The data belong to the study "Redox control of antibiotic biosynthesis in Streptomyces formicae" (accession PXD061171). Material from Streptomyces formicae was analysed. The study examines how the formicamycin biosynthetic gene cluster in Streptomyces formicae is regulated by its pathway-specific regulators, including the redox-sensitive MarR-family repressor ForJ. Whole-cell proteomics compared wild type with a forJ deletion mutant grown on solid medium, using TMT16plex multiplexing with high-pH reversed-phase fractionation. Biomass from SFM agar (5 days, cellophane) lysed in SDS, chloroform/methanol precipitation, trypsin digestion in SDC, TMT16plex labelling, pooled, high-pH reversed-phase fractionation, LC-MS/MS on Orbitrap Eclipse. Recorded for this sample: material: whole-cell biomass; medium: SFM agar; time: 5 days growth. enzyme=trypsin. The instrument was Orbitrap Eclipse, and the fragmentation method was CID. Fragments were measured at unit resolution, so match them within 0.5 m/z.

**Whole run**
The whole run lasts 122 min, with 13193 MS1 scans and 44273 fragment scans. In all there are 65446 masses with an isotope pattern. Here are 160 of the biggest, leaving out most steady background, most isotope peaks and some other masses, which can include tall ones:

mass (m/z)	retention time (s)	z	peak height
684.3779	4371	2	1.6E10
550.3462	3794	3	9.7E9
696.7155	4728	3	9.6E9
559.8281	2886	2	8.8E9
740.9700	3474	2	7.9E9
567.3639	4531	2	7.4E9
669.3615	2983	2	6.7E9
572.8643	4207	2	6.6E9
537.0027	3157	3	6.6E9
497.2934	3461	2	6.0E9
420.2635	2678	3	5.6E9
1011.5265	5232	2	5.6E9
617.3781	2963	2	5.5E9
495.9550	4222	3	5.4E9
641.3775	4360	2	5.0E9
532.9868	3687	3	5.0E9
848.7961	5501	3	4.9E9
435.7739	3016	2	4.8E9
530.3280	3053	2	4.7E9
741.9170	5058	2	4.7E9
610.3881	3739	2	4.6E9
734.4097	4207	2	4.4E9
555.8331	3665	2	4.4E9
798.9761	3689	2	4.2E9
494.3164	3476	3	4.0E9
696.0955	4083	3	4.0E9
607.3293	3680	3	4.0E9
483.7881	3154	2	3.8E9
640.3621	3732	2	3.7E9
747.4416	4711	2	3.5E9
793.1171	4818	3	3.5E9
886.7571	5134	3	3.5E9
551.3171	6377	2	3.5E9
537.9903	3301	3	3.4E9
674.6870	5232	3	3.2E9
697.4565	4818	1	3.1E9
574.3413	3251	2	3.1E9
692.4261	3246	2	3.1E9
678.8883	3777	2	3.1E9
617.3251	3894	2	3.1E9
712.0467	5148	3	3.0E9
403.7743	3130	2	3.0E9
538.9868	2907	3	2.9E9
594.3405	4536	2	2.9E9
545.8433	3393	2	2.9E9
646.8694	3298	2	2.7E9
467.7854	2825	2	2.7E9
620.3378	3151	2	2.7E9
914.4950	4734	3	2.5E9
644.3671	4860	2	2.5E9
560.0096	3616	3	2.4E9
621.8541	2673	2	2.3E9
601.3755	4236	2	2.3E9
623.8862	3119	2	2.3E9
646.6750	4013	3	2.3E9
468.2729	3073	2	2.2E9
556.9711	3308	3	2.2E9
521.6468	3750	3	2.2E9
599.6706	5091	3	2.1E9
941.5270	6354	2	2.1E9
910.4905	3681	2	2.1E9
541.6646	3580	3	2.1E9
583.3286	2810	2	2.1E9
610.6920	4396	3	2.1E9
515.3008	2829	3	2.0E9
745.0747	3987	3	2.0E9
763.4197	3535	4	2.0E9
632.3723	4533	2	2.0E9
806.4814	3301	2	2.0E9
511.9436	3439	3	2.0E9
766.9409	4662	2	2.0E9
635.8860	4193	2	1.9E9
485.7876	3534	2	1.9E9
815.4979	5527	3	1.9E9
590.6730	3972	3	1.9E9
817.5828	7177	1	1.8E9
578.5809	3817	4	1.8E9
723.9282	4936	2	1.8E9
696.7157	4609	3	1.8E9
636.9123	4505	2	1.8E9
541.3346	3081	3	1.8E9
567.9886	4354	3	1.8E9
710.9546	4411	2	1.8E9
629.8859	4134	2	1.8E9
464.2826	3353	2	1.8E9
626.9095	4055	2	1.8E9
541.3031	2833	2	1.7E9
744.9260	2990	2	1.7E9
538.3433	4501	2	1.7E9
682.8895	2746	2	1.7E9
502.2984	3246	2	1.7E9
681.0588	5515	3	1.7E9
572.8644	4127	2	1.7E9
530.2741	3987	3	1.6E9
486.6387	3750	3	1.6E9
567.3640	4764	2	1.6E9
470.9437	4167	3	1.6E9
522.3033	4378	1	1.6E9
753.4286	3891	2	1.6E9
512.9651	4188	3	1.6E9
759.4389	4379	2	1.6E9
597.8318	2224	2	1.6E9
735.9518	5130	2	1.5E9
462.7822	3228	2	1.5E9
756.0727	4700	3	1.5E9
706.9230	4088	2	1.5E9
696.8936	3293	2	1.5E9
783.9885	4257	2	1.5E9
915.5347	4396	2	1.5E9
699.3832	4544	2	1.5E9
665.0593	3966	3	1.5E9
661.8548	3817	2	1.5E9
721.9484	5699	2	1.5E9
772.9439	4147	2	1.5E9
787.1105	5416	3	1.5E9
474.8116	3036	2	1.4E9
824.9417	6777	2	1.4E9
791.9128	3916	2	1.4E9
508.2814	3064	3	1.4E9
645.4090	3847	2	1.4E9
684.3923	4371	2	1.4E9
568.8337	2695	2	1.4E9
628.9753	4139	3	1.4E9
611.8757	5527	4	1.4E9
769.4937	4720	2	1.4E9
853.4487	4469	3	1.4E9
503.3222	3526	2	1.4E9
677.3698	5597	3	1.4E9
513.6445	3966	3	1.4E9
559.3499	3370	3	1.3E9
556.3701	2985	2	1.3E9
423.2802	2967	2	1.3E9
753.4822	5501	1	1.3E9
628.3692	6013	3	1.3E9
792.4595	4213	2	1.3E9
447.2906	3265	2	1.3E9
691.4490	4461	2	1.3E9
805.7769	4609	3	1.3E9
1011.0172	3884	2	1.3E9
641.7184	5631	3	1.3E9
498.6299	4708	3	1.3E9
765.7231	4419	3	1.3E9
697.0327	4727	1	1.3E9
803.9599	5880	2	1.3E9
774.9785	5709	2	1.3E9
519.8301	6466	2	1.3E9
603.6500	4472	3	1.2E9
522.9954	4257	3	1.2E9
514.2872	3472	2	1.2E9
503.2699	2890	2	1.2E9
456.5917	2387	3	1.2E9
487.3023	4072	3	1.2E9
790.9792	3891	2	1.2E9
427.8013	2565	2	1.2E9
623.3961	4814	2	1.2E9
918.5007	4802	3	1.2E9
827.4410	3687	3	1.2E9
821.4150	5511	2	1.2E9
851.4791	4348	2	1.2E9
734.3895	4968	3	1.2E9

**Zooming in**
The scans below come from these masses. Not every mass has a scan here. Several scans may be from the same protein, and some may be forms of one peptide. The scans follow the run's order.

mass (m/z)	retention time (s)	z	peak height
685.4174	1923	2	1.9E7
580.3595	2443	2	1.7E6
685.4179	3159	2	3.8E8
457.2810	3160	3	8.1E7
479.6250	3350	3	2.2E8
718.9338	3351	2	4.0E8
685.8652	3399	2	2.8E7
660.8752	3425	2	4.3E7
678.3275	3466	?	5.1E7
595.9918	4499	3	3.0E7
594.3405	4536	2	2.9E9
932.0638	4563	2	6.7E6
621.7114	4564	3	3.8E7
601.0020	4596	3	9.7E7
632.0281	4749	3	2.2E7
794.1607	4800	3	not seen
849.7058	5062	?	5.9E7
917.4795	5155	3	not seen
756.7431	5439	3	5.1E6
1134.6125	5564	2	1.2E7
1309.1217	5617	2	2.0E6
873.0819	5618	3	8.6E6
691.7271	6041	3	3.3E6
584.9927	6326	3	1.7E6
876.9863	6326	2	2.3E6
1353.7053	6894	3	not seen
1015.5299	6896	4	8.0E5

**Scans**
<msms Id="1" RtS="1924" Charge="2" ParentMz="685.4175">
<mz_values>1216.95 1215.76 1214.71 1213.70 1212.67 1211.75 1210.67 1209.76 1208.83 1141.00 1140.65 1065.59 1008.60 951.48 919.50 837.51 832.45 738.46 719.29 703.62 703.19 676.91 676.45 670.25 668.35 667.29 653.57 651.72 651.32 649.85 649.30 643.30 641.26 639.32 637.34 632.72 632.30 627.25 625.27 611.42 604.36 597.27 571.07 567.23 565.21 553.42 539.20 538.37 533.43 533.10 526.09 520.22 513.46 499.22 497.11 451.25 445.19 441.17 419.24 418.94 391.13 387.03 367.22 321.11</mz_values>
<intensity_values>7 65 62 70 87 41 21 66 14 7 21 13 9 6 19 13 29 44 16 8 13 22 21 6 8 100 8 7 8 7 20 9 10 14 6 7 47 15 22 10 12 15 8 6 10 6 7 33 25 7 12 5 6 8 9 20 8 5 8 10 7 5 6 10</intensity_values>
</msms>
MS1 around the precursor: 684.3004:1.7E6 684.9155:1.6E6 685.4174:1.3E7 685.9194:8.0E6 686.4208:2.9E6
Matches:
  (+304.21)-GGNVSLSK(+304.21), probability 99%
Source protein: Tellurium resistance protein TerD (KY5_2444c, A0A291Q782)
Assignments: 451.25 (y1), 538.37 (y2), 651.32 (y3), 738.46 (y4), 837.51 (y5), 951.48 (y6), 1008.60 (y7), 419.24 (b2), 632.30 (b4), 719.29 (b5), 832.45 (b6), 919.50 (b7), 520.22 (y2-H2O), 391.13 (a2), 604.36 (a4), 676.45 (parent-H2O 2+), 539.20 (y2 iso1)

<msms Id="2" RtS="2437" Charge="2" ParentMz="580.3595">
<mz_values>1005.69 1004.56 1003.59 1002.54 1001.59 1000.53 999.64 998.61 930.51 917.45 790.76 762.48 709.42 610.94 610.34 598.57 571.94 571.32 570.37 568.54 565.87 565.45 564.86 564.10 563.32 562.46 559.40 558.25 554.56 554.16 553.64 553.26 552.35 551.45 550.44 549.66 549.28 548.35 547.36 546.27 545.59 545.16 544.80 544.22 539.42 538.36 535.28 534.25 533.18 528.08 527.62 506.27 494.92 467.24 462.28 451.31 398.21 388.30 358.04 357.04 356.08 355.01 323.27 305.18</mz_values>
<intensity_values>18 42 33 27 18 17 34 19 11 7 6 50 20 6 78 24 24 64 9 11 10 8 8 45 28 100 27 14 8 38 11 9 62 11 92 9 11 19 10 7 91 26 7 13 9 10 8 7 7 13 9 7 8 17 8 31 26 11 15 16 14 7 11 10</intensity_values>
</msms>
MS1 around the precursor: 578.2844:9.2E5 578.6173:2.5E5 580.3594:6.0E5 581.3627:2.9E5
Matches: unidentified

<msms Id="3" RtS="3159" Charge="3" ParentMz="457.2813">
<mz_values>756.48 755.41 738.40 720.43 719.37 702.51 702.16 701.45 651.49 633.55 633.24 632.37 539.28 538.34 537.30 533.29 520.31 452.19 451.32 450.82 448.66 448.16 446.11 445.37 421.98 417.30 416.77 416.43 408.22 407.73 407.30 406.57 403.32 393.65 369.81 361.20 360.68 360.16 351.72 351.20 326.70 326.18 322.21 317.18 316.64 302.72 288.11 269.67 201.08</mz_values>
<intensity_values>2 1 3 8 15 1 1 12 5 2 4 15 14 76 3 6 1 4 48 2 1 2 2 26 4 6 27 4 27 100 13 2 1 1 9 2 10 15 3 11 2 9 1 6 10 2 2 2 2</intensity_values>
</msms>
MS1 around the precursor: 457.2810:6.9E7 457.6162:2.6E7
Same neutral mass as scan 1, at another charge, but 21 min later. Shared peaks include that scan's b4, b5, y1, y2, y3 and y4.
Matches:
  (+304.21)-GGNVSLSK(+304.21), probability 99%
Source protein: Tellurium resistance protein TerD (KY5_2444c, A0A291Q782)
Assignments: 451.32 (y1), 538.34 (y2), 651.49 (y3), 326.18 (y3 2+), 738.40 (y4), 369.81 (y4 2+), 533.29 (b3), 632.37 (b4), 316.64 (b4 2+), 719.37 (b5), 360.16 (b5 2+), 416.77 (b6 2+), 701.45 (b5-H2O), 351.20 (b5-H2O 2+), 407.73 (b6-H2O 2+), 452.19 (y1 iso1), 539.28 (y2 iso1), 633.24 (b4 iso1)

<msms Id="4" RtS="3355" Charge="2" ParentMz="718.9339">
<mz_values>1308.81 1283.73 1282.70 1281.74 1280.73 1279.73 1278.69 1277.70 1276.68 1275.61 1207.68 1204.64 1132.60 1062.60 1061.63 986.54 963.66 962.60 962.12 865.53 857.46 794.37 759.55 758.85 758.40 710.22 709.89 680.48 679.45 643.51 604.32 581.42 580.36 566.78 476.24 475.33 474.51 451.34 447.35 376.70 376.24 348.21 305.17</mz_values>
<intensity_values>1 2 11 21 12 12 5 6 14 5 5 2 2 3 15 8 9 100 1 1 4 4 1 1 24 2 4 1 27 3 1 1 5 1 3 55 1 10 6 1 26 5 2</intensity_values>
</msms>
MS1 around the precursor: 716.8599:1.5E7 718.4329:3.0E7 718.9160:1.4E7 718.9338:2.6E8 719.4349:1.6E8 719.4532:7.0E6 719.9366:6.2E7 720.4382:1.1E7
Matches:
  (+304.21)-AVPADVEK(+304.21), probability 99%
Source protein: Tellurium resistance protein TerD (KY5_2444c, A0A291Q782)
Assignments: 451.34 (y1), 580.36 (y2), 679.45 (y3), 794.37 (y4), 962.60 (y6), 1061.63 (y7), 376.24 (b1), 475.33 (b2), 643.51 (b4), 758.40 (b5), 857.46 (b6), 986.54 (b7), 348.21 (a1), 447.35 (a2), 709.89 (parent-H2O 2+), 476.24 (b2 iso1), 581.42 (y2 iso1), 680.48 (y3 iso1), 963.66 (y6 iso1), 1062.60 (y7 iso1)

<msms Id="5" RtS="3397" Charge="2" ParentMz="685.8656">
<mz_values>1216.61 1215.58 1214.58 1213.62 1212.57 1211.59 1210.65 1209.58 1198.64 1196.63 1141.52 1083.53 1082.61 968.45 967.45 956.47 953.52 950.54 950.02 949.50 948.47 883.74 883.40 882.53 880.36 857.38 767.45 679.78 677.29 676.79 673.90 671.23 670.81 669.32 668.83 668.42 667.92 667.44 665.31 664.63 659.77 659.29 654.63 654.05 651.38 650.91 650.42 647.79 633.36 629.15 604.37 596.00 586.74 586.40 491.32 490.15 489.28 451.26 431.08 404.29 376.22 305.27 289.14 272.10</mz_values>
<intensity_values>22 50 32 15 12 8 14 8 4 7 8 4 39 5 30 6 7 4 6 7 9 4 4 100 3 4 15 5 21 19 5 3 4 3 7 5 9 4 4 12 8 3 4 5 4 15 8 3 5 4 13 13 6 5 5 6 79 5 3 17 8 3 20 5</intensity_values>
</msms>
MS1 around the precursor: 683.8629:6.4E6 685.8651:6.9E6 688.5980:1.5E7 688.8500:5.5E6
Matches:
  (+304.21)-VSIYDAENR, probability 99%
Source protein: Tellurium resistance protein TerD (KY5_2444c, A0A291Q782)
Assignments: 289.14 (y2), 489.28 (y4), 880.36 (y7), 967.45 (y8), 404.29 (b1), 491.32 (b2), 882.53 (b5), 953.52 (b6), 1082.61 (b7), 1196.63 (b8), 272.10 (y2-NH3), 586.40 (b3-H2O), 376.22 (a1), 604.37 (y5 or b3), 767.45 (b4 or y6), 676.79 (parent-H2O 2+), 490.15 (y4 iso1), 883.40 (b5 iso1), 968.45 (y8 iso1), 1083.53 (b7 iso1)

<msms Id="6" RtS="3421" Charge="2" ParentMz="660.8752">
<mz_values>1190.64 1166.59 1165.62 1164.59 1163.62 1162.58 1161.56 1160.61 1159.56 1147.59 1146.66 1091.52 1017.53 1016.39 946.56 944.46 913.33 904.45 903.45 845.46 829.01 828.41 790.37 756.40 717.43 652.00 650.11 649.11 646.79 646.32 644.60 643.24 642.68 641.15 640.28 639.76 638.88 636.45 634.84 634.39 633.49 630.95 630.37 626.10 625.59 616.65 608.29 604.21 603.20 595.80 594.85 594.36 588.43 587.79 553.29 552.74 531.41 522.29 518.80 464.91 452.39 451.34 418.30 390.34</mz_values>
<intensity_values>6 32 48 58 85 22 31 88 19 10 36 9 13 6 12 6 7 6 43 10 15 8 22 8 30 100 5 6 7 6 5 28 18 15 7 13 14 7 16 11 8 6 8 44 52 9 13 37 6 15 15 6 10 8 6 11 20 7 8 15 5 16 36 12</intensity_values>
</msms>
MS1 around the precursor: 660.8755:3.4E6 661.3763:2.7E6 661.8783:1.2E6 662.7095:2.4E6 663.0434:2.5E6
Matches:
  (+304.21)-LLGEQTAER, probability 99%
Source protein: Cell division protein DivIC (FtsB), stabilizes FtsL against RasP cleavage (KY5_3292c, A0A291Q936)
Assignments: 604.21 (y5), 790.37 (y7), 903.45 (y8), 418.30 (b1), 531.41 (b2), 588.43 (b3), 717.43 (b4), 845.46 (b5), 946.56 (b6), 1017.53 (b7), 1146.66 (b8), 828.41 (b5-NH3), 390.34 (a1), 652.00 (parent-H2O 2+), 904.45 (y8 iso1), 1147.59 (b8 iso1)

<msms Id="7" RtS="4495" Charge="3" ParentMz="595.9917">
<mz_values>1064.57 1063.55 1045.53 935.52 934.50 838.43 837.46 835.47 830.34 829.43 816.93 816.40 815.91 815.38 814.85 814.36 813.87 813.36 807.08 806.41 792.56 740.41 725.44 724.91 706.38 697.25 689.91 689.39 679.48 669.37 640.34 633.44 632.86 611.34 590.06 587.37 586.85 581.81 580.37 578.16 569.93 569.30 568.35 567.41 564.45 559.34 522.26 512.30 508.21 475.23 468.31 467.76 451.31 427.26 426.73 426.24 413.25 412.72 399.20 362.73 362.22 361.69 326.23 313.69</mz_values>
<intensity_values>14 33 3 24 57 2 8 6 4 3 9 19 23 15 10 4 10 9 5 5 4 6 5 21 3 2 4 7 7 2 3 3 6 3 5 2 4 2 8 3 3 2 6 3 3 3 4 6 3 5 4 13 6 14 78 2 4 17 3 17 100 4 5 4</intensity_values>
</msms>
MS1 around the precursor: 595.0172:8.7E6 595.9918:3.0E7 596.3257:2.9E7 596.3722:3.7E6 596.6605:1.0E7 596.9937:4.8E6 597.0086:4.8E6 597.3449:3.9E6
Matches:
  (+304.21)-RFDEPPAFLAYR, probability 99%
Source protein: Cysteine desulfurase (KY5_1785c, A0A291Q5P6)
Assignments: 522.26 (y4), 669.37 (y5), 740.41 (y6), 837.46 (y7), 934.50 (y8), 467.76 (y8 2+), 1063.55 (y9), 362.22 (b3 2+), 426.73 (b4 2+), 559.34 (b7 2+), 632.86 (b8 2+), 689.39 (b9 2+), 724.91 (b10 2+), 806.41 (b11 2+), 706.38 (b3-NH3), 835.47 (b4-NH3), 580.37 (a2), 838.43 (y7 iso1), 935.52 (y8 iso1), 1064.57 (y9 iso1)

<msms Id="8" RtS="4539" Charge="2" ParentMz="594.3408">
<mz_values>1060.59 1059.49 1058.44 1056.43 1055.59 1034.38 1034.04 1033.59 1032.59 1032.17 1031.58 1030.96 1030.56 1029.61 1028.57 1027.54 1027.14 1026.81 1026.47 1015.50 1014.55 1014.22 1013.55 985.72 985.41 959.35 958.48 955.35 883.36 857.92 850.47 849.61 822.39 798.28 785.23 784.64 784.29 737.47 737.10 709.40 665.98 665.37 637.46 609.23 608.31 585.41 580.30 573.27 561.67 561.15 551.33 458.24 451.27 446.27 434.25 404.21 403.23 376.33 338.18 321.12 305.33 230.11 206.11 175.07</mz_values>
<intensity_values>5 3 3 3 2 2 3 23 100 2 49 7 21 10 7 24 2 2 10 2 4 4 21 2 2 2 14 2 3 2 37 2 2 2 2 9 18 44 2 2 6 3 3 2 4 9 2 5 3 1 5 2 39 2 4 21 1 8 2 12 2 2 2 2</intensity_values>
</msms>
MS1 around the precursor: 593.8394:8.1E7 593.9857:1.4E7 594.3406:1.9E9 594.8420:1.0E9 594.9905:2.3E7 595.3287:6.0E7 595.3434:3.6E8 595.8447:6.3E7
Matches:
  (+304.21)-VFGELYR, probability 99%
Source protein: Tellurium resistance protein TerD (KY5_2444c, A0A291Q782)
Assignments: 175.07 (y1), 338.18 (y2), 451.27 (y3), 637.46 (y5), 784.29 (y6), 404.21 (b1), 551.33 (b2), 608.31 (b3), 737.47 (b4), 850.47 (b5), 1013.55 (b6), 321.12 (y2-NH3), 434.25 (y3-NH3), 376.33 (a1), 709.40 (a4), 585.41 (parent-H2O 2+), 609.23 (b3 iso1)

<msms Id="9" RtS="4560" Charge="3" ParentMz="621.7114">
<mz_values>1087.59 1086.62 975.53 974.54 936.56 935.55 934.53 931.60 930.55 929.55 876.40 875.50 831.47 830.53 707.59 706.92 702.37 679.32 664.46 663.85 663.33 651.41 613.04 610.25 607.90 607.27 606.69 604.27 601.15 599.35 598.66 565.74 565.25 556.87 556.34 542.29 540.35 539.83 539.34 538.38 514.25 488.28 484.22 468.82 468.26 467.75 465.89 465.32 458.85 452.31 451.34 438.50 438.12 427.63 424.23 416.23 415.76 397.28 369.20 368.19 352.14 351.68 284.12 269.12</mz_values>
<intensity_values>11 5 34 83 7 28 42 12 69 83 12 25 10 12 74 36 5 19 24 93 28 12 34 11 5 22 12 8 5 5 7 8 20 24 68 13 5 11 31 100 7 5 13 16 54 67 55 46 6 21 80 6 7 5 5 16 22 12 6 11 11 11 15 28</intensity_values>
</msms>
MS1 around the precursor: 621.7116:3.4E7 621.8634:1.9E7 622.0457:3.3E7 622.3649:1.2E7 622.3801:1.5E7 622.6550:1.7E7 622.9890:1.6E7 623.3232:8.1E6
Matches:
  (+304.21)-VNLAQVPADISK(+304.21), probability 99%
Source protein: a variant or close relative of Tellurium resistance protein TerD (KY5_2444c, A0A291Q782)
Assignments: 451.34 (y1), 538.38 (y2), 651.41 (y3), 934.53 (y6), 467.75 (y6 2+), 702.37 (b4), 830.53 (b5), 929.55 (b6), 465.32 (b6 2+), 607.27 (b9 2+), 663.85 (b10 2+), 706.92 (b11 2+), 458.85 (y6-H2O 2+), 452.31 (y1 iso1), 539.34 (y2 iso1), 935.55 (y6 iso1)

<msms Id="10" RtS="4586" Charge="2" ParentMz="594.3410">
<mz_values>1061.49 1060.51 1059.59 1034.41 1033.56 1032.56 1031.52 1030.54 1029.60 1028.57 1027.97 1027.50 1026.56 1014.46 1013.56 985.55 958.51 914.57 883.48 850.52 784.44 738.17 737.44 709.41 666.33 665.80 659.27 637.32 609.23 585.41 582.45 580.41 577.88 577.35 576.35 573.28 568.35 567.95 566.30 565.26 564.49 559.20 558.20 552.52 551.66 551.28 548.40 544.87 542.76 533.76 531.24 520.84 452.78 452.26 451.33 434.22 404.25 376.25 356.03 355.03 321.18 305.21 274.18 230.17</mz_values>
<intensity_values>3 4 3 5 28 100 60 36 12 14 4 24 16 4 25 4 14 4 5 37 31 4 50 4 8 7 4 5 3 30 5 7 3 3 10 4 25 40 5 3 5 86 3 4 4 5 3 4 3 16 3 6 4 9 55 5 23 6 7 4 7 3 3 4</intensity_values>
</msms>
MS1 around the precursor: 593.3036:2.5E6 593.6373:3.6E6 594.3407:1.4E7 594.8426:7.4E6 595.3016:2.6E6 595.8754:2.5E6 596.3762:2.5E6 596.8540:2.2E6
The same precursor as scan 8. Recurring here: that scan's b1, b2, b4, b5, b6, y3, y5 and y6.
Matches:
  (+304.21)-VFGELYR, probability 99%
Source protein: Tellurium resistance protein TerD (KY5_2444c, A0A291Q782)
Assignments: 451.33 (y3), 637.32 (y5), 784.44 (y6), 404.25 (b1), 551.28 (b2), 737.44 (b4), 850.52 (b5), 1013.56 (b6), 321.18 (y2-NH3), 434.22 (y3-NH3), 376.25 (a1), 709.41 (a4), 985.55 (a6), 585.41 (parent-H2O 2+), 452.26 (y3 iso1), 1014.46 (b6 iso1)

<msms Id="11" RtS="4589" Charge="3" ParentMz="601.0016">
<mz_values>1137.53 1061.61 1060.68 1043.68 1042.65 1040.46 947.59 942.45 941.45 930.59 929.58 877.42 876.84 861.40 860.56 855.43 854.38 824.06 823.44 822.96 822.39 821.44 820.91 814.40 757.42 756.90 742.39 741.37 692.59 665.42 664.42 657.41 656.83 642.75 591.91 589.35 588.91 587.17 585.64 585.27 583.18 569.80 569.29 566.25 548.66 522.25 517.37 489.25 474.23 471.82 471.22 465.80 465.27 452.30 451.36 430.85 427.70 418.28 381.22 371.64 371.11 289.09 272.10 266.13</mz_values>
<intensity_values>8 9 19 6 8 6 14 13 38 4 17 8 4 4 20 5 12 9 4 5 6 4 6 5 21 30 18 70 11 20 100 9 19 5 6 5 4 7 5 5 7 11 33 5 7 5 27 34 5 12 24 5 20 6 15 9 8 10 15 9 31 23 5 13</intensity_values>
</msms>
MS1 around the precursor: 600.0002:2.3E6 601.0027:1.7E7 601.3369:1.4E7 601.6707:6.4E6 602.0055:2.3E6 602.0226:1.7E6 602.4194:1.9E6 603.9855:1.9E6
Matches:
  (+304.21)-IVFPVSIHDAENR, probability 99%
Source protein: a variant or close relative of Tellurium resistance protein TerD (KY5_2444c, A0A291Q782)
Assignments: 289.09 (y2), 489.25 (y4), 741.37 (y6), 371.11 (y6 2+), 854.38 (y7), 427.70 (y7 2+), 941.45 (y8), 1040.46 (y9), 1137.53 (y10), 569.29 (y10 2+), 642.75 (y11 2+), 517.37 (b2), 664.42 (b3), 381.22 (b4 2+), 860.56 (b5), 430.85 (b5 2+), 947.59 (b6), 474.23 (b6 2+), 1060.68 (b7), 656.83 (b9 2+), 756.90 (b11 2+), 272.10 (y2-NH3), 587.17 (y5-NH3), 929.58 (b6-H2O), 465.27 (b6-H2O 2+), 1042.65 (b7-H2O), 418.28 (b1 or y3), 471.22 (y8 2+ or y4-H2O), 692.59 (b10 2+ or y12 2+), 665.42 (b3 iso1), 742.39 (y6 iso1), 855.43 (y7 iso1), 861.40 (b5 iso1), 930.59 (b6-H2O iso1), 942.45 (y8 iso1), 1043.68 (b7-H2O iso1), 1061.61 (b7 iso1)

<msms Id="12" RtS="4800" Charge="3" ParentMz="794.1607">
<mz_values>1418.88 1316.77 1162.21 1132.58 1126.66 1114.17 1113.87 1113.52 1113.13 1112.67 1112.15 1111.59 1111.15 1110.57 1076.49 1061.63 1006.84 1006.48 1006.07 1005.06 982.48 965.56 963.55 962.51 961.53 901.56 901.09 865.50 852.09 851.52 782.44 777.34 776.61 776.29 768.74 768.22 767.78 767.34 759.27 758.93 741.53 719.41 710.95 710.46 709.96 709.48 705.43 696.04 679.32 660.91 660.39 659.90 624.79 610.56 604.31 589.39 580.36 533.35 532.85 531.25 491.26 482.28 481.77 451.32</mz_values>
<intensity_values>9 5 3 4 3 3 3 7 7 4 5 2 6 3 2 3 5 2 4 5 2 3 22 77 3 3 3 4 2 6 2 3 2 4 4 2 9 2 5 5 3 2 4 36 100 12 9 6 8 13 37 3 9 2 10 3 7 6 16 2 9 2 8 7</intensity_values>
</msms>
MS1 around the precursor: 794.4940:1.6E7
Relative to scan 4, this peptide measures about 943.61 Da heavier. Shared peaks include scan 4's y1, y2, y3, y6 and y7. Moved by the same mass: that scan's b2 to 1418.88 (b8 here).
Matches:
  (+304.21)-IK(+304.21)VDLAAVPADVEK(+304.21), probability 99%
Source protein: Tellurium resistance protein TerD (KY5_2444c, A0A291Q782)
Assignments: 451.32 (y1), 580.36 (y2), 679.32 (y3), 865.50 (y5), 962.51 (y6), 481.77 (y6 2+), 1061.63 (y7), 531.25 (y7 2+), 1132.58 (y8), 1316.77 (y10), 532.85 (b4 2+), 589.39 (b5 2+), 624.79 (b6 2+), 660.39 (b7 2+), 1418.88 (b8), 709.96 (b8 2+), 851.52 (b11 2+), 901.09 (b12 2+), 965.56 (b13 2+), 963.55 (y6 iso1)

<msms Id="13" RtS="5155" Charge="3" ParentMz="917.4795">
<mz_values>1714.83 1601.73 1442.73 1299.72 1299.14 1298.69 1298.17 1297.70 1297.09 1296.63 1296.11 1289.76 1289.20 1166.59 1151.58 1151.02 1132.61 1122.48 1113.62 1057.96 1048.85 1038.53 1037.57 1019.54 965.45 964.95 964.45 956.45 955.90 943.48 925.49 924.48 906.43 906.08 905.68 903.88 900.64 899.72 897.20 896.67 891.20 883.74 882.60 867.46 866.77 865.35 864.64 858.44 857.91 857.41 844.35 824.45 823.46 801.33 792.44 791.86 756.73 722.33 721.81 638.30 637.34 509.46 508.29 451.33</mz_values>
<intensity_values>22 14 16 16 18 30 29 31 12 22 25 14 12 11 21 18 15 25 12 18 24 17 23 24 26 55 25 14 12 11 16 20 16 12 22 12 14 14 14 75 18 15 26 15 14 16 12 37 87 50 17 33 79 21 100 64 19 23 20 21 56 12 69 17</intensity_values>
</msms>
Matches:
  (+304.21)-TTTGTDFDLDASAILTN(+0.98)AEGK(+304.21), probability 85%
  anything else, probability 15%
Source protein: Tellurium resistance protein TerD (KY5_2444c, A0A291Q782)
Assignments: 451.33 (y1), 508.29 (y2), 637.34 (y3), 823.46 (y5), 924.48 (y6), 1037.57 (y7), 1442.73 (b11), 722.33 (b11 2+), 801.33 (b13 2+), 857.91 (b14 2+), 964.95 (b16 2+), 1057.96 (b18 2+), 1019.54 (y7-H2O), 1132.61 (y8-H2O), 791.86 (b13-H2O 2+), 1122.48 (y19 2+ or b19 2+), 509.46 (y2 iso1), 638.30 (y3 iso1), 824.45 (y5 iso1), 1038.53 (y7 iso1)

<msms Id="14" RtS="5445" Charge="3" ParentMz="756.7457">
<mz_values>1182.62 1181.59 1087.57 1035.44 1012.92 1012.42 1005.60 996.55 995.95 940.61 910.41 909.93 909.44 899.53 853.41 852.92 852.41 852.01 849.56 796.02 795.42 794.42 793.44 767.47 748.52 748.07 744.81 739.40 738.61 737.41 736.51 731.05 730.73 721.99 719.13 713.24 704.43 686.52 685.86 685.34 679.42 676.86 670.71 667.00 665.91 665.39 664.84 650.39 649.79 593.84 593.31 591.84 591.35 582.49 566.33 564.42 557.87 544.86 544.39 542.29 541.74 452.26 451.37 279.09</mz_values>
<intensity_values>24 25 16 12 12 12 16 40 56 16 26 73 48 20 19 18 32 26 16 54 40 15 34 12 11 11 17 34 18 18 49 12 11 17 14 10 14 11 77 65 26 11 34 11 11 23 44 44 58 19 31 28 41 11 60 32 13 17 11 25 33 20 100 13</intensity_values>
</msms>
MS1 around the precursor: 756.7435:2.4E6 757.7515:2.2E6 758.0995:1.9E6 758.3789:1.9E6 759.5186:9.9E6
Matches:
  (+304.21)-VSSDQNFVFFNN(+0.98)LK(+304.21), probability 80%
  (+304.21)-VSSDQNFVFFN(+0.98)NLK(+304.21), probability 5%
The site of the modification is ambiguous.
Source protein: Tellurium resistance protein TerD (KY5_2444c, A0A291Q782)
Assignments (top candidate): 451.37 (y1), 564.42 (y2), 679.42 (y3), 793.44 (y4), 940.61 (y5), 1087.57 (y6), 544.39 (y6 2+), 593.84 (y7 2+), 541.74 (b7 2+), 1181.59 (b8), 591.35 (b8 2+), 664.84 (b9 2+), 795.42 (b11 2+), 909.93 (b13 2+), 582.49 (b8-H2O 2+), 452.26 (y1 iso1), 794.42 (y4 iso1)

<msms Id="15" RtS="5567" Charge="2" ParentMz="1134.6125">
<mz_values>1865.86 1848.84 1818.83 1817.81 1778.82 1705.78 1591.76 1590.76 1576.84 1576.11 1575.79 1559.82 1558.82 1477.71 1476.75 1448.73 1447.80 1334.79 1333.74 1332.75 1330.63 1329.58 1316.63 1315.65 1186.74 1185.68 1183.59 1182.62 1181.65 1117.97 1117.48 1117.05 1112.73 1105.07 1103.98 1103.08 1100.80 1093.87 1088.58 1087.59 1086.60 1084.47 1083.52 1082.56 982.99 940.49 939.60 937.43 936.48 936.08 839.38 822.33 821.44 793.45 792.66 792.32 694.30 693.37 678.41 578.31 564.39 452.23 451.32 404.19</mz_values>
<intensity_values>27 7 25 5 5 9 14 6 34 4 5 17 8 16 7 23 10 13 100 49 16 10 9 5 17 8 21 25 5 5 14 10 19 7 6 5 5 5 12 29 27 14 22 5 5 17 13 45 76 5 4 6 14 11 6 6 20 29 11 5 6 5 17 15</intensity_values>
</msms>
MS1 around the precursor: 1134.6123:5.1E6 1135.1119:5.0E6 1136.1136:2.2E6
Matches:
  (+304.21)-VSSDQN(+0.98)FVFFNNLK(+304.21), probability 99%
Source protein: Tellurium resistance protein TerD (KY5_2444c, A0A291Q782)
Assignments: 451.32 (y1), 564.39 (y2), 678.41 (y3), 792.66 (y4), 939.60 (y5), 1086.60 (y6), 1185.68 (y7), 1332.75 (y8), 1447.80 (y9), 1575.79 (y10), 404.19 (b1), 578.31 (b3), 693.37 (b4), 821.44 (b5), 936.48 (b6), 1083.52 (b7), 1182.62 (b8), 1329.58 (b9), 1476.75 (b10), 1590.76 (b11), 1817.81 (b13), 1315.65 (y8-NH3), 1558.82 (y10-NH3), 793.45 (a5), 1448.73 (a10), 452.23 (y1 iso1), 822.33 (b5 iso1), 937.43 (b6 iso1), 1084.47 (b7 iso1), 1183.59 (b8 iso1)

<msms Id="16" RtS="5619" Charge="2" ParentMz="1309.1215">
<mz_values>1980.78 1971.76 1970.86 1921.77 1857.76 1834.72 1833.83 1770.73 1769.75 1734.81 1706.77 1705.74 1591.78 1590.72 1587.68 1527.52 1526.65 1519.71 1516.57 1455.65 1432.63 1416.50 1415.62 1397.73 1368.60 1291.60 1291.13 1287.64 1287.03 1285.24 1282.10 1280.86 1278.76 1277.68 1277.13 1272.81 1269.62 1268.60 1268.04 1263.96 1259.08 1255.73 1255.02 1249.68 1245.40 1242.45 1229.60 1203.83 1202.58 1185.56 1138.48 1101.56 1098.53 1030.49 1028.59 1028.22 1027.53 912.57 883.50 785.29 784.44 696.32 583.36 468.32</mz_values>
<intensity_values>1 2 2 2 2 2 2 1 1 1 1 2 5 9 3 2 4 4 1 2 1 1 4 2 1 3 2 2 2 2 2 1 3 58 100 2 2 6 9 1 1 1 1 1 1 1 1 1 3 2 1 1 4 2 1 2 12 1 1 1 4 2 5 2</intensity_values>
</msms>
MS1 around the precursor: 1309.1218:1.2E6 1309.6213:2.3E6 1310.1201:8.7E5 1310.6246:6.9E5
Matches:
  (+304.21)-YDLSEDASTETAM(+15.99)VFGELYR, probability 99%
Source protein: Tellurium resistance protein TerD (KY5_2444c, A0A291Q782)
Assignments: 784.44 (y6), 883.50 (y7), 1030.49 (y8), 1101.56 (y9), 1202.58 (y10), 1519.71 (y13), 1590.72 (y14), 1921.77 (y17), 583.36 (b2), 1027.53 (b6), 1098.53 (b7), 1587.68 (b12), 1734.81 (b13), 1833.83 (b14), 1268.60 (b9-H2O), 785.29 (y6 iso1), 1269.62 (b9-H2O iso1), 1591.78 (y14 iso1)

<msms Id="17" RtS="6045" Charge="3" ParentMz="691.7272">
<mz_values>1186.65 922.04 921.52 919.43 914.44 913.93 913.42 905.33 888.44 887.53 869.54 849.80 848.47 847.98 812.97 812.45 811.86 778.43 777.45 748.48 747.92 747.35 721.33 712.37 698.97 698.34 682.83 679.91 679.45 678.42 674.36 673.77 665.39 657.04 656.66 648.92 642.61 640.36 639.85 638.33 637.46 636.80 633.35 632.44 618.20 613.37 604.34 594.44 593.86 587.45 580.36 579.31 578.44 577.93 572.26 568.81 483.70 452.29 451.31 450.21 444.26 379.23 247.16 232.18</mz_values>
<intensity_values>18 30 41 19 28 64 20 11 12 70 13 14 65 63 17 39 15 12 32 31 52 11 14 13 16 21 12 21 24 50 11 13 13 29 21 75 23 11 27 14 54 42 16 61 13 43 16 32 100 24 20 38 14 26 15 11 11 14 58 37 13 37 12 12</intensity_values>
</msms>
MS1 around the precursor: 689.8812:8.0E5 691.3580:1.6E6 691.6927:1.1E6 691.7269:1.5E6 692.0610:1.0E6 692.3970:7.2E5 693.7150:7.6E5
Matches:
  (+304.21)-VVEPGTPGLAAVVEAFGR, probability 99%
Source protein: Dephospho-CoA kinase (coaE, A0A291Q662)
Assignments: 232.18 (y2), 379.23 (y3), 450.21 (y4), 579.31 (y5), 678.42 (y6), 777.45 (y7), 848.47 (y8), 919.43 (y9), 1186.65 (y12), 593.86 (y12 2+), 721.33 (y15 2+), 632.44 (b3), 887.53 (b6), 577.93 (b9 2+), 613.37 (b10 2+), 648.92 (b11 2+), 698.34 (b12 2+), 747.92 (b13 2+), 812.45 (b14 2+), 847.98 (b15 2+), 921.52 (b16 2+), 869.54 (b6-H2O), 568.81 (b9-H2O 2+), 639.85 (b11-H2O 2+), 604.34 (a3 or b10-H2O 2+), 633.35 (b3 iso1), 679.45 (y6 iso1), 778.43 (y7 iso1), 888.44 (b6 iso1)

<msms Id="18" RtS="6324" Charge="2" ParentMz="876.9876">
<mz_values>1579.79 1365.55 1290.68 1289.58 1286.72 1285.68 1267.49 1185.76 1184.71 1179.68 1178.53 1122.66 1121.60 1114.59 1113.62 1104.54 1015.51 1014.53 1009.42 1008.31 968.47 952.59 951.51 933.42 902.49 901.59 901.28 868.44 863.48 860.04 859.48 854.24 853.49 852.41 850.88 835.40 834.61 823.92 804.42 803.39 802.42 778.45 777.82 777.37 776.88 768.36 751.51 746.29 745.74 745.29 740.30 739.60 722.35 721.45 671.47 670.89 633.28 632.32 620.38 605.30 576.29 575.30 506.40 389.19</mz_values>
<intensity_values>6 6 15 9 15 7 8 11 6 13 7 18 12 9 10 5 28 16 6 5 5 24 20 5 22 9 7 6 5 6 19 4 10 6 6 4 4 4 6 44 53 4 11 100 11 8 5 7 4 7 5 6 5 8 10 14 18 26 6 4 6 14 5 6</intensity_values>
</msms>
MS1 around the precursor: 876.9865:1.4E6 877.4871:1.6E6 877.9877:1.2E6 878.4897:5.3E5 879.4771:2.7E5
Matches:
  EAPGLTAVLVGLGWDVR, probability 99%
Source protein: Tellurium resistance protein TerD (KY5_2444c, A0A291Q782)
Assignments: 389.19 (y3), 575.30 (y4), 632.32 (y5), 745.29 (y6), 802.42 (y7), 901.59 (y8), 1014.53 (y9), 1113.62 (y10), 1184.71 (y11), 1285.68 (y12), 777.37 (y15 2+), 852.41 (b9), 951.51 (b10), 1121.60 (b12), 1178.53 (b13), 721.45 (b8-H2O), 933.42 (b10-H2O), 576.29 (y4 iso1), 1114.59 (y10 iso1)

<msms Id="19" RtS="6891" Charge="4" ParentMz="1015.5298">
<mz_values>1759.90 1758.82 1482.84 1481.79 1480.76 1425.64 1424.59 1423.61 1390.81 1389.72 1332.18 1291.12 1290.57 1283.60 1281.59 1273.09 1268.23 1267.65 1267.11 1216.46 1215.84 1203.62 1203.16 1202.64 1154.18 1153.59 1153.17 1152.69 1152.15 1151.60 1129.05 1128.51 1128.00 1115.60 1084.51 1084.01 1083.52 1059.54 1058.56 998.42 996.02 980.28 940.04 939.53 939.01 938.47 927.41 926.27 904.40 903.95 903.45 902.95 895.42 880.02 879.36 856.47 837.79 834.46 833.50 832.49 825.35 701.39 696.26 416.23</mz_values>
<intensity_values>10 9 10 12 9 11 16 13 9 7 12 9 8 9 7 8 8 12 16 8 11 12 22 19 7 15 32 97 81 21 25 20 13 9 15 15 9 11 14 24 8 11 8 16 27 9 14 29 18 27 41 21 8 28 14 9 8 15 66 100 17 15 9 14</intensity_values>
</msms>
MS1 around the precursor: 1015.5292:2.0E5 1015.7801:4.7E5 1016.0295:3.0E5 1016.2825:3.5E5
Matches:
  (+304.21)-VAEEVPEGPDAEETPDTLAPQVPIIEDVLDAVGIAR, probability 90%
Source protein: 5'-3' exonuclease (KY5_1422, A0A291Q3U6)
Assignments: 416.23 (y4), 701.39 (y7), 1480.76 (y14), 903.45 (y17 2+), 939.01 (y18 2+), 1151.60 (y22 2+), 1202.64 (y23 2+), 1267.11 (y24 2+), 1424.59 (y27 2+), 832.49 (b5), 1058.56 (b7), 1115.60 (b8), 1128.51 (b19 2+), 1290.57 (b22 2+), 895.42 (y9-H2O), 1083.52 (b18-H2O 2+), 833.50 (b5 iso1), 1059.54 (b7 iso1)

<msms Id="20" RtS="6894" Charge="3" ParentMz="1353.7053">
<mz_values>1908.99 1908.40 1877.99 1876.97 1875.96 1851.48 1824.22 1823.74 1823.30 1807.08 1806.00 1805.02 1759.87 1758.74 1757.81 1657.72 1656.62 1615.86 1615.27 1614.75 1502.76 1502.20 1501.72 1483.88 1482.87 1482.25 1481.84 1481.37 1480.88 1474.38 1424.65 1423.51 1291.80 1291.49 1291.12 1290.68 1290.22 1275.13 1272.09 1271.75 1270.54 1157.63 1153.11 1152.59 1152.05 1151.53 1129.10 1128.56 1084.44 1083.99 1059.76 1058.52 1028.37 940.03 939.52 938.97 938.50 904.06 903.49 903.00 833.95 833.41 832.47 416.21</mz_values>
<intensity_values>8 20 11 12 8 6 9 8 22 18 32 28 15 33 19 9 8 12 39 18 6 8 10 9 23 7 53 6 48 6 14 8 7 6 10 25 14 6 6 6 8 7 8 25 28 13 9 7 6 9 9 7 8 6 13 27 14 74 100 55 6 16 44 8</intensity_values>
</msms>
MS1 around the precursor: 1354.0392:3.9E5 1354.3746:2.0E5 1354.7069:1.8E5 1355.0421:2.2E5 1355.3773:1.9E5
The same neutral mass as scan 19, at another charge and at about the same time. Recurring here: that scan's b7, b22 2+, y4, y14, y17 2+, y18 2+, y22 2+ and y27 2+.
Matches:
  (+304.21)-VAEEVPEGPDAEETPDTLAPQVPIIEDVLDAVGIAR, probability 90%
Source protein: 5'-3' exonuclease (KY5_1422, A0A291Q3U6)
Assignments: 416.21 (y4), 1028.37 (y10), 1157.63 (y11), 1270.54 (y12), 1480.88 (y14), 1805.02 (y17), 903.49 (y17 2+), 1875.96 (y18), 938.97 (y18 2+), 1152.05 (y22 2+), 1424.65 (y27 2+), 1501.72 (y29 2+), 832.47 (b5), 1058.52 (b7), 1656.62 (b13), 1757.81 (b14), 1290.22 (b22 2+), 1083.99 (b18-H2O 2+ or b18-NH3 2+), 1614.75 (y31 2+ or b28-H2O 2+), 833.41 (b5 iso1), 1657.72 (b13 iso1), 1806.00 (y17 iso1)

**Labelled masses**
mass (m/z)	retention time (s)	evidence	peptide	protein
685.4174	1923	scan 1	(+304.21)-GGNVSLSK(+304.21)	Tellurium resistance protein TerD (A0A291Q782)
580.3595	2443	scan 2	unknown	-
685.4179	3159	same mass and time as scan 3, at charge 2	(+304.21)-GGNVSLSK(+304.21)	Tellurium resistance protein TerD (A0A291Q782)
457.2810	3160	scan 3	(+304.21)-GGNVSLSK(+304.21)	Tellurium resistance protein TerD (A0A291Q782)
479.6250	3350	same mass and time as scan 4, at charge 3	(+304.21)-AVPADVEK(+304.21)	Tellurium resistance protein TerD (A0A291Q782)
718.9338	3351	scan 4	(+304.21)-AVPADVEK(+304.21)	Tellurium resistance protein TerD (A0A291Q782)
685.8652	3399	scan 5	(+304.21)-VSIYDAENR	Tellurium resistance protein TerD (A0A291Q782)
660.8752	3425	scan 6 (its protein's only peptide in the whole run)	(+304.21)-LLGEQTAER	Cell division protein DivIC (FtsB), stabilizes FtsL against RasP cleavage (A0A291Q936) (rests on one peptide)
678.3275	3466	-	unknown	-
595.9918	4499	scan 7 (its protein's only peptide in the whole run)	(+304.21)-RFDEPPAFLAYR	Cysteine desulfurase (A0A291Q5P6) (rests on one peptide)
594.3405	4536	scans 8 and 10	(+304.21)-VFGELYR	Tellurium resistance protein TerD (A0A291Q782)
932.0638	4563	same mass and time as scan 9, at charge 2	(+304.21)-VNLAQVPADISK(+304.21)	a variant or close relative of Tellurium resistance protein TerD (A0A291Q782)
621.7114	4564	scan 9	(+304.21)-VNLAQVPADISK(+304.21)	a variant or close relative of Tellurium resistance protein TerD (A0A291Q782)
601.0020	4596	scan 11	(+304.21)-IVFPVSIHDAENR	a variant or close relative of Tellurium resistance protein TerD (A0A291Q782)
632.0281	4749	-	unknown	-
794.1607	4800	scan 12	(+304.21)-IK(+304.21)VDLAAVPADVEK(+304.21)	Tellurium resistance protein TerD (A0A291Q782)
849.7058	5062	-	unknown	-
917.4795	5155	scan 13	(+304.21)-TTTGTDFDLDASAILTN(+0.98)AEGK(+304.21)	Tellurium resistance protein TerD (A0A291Q782)
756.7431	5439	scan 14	(+304.21)-VSSDQNFVFFNN(+0.98)LK(+304.21) (site uncertain)	Tellurium resistance protein TerD (A0A291Q782)
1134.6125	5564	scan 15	(+304.21)-VSSDQN(+0.98)FVFFNNLK(+304.21)	Tellurium resistance protein TerD (A0A291Q782)
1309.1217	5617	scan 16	(+304.21)-YDLSEDASTETAM(+15.99)VFGELYR	Tellurium resistance protein TerD (A0A291Q782)
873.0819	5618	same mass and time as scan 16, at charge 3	(+304.21)-YDLSEDASTETAM(+15.99)VFGELYR	Tellurium resistance protein TerD (A0A291Q782)
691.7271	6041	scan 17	(+304.21)-VVEPGTPGLAAVVEAFGR	coaE
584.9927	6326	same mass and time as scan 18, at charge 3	EAPGLTAVLVGLGWDVR	Tellurium resistance protein TerD (A0A291Q782)
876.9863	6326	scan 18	EAPGLTAVLVGLGWDVR	Tellurium resistance protein TerD (A0A291Q782)
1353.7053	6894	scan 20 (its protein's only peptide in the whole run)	(+304.21)-VAEEVPEGPDAEETPDTLAPQVPIIEDVLDAVGIAR	5'-3' exonuclease (A0A291Q3U6) (rests on one peptide)
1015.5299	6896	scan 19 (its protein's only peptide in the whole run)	(+304.21)-VAEEVPEGPDAEETPDTLAPQVPIIEDVLDAVGIAR	5'-3' exonuclease (A0A291Q3U6) (rests on one peptide)

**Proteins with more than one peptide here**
- Scans 1, 3, 4, 5, 8, 9, 10, 11, 12, 13, 14, 15, 16 and 18: 11 peptides of Tellurium resistance protein TerD (KY5_2444c, A0A291Q782) or of its close relatives.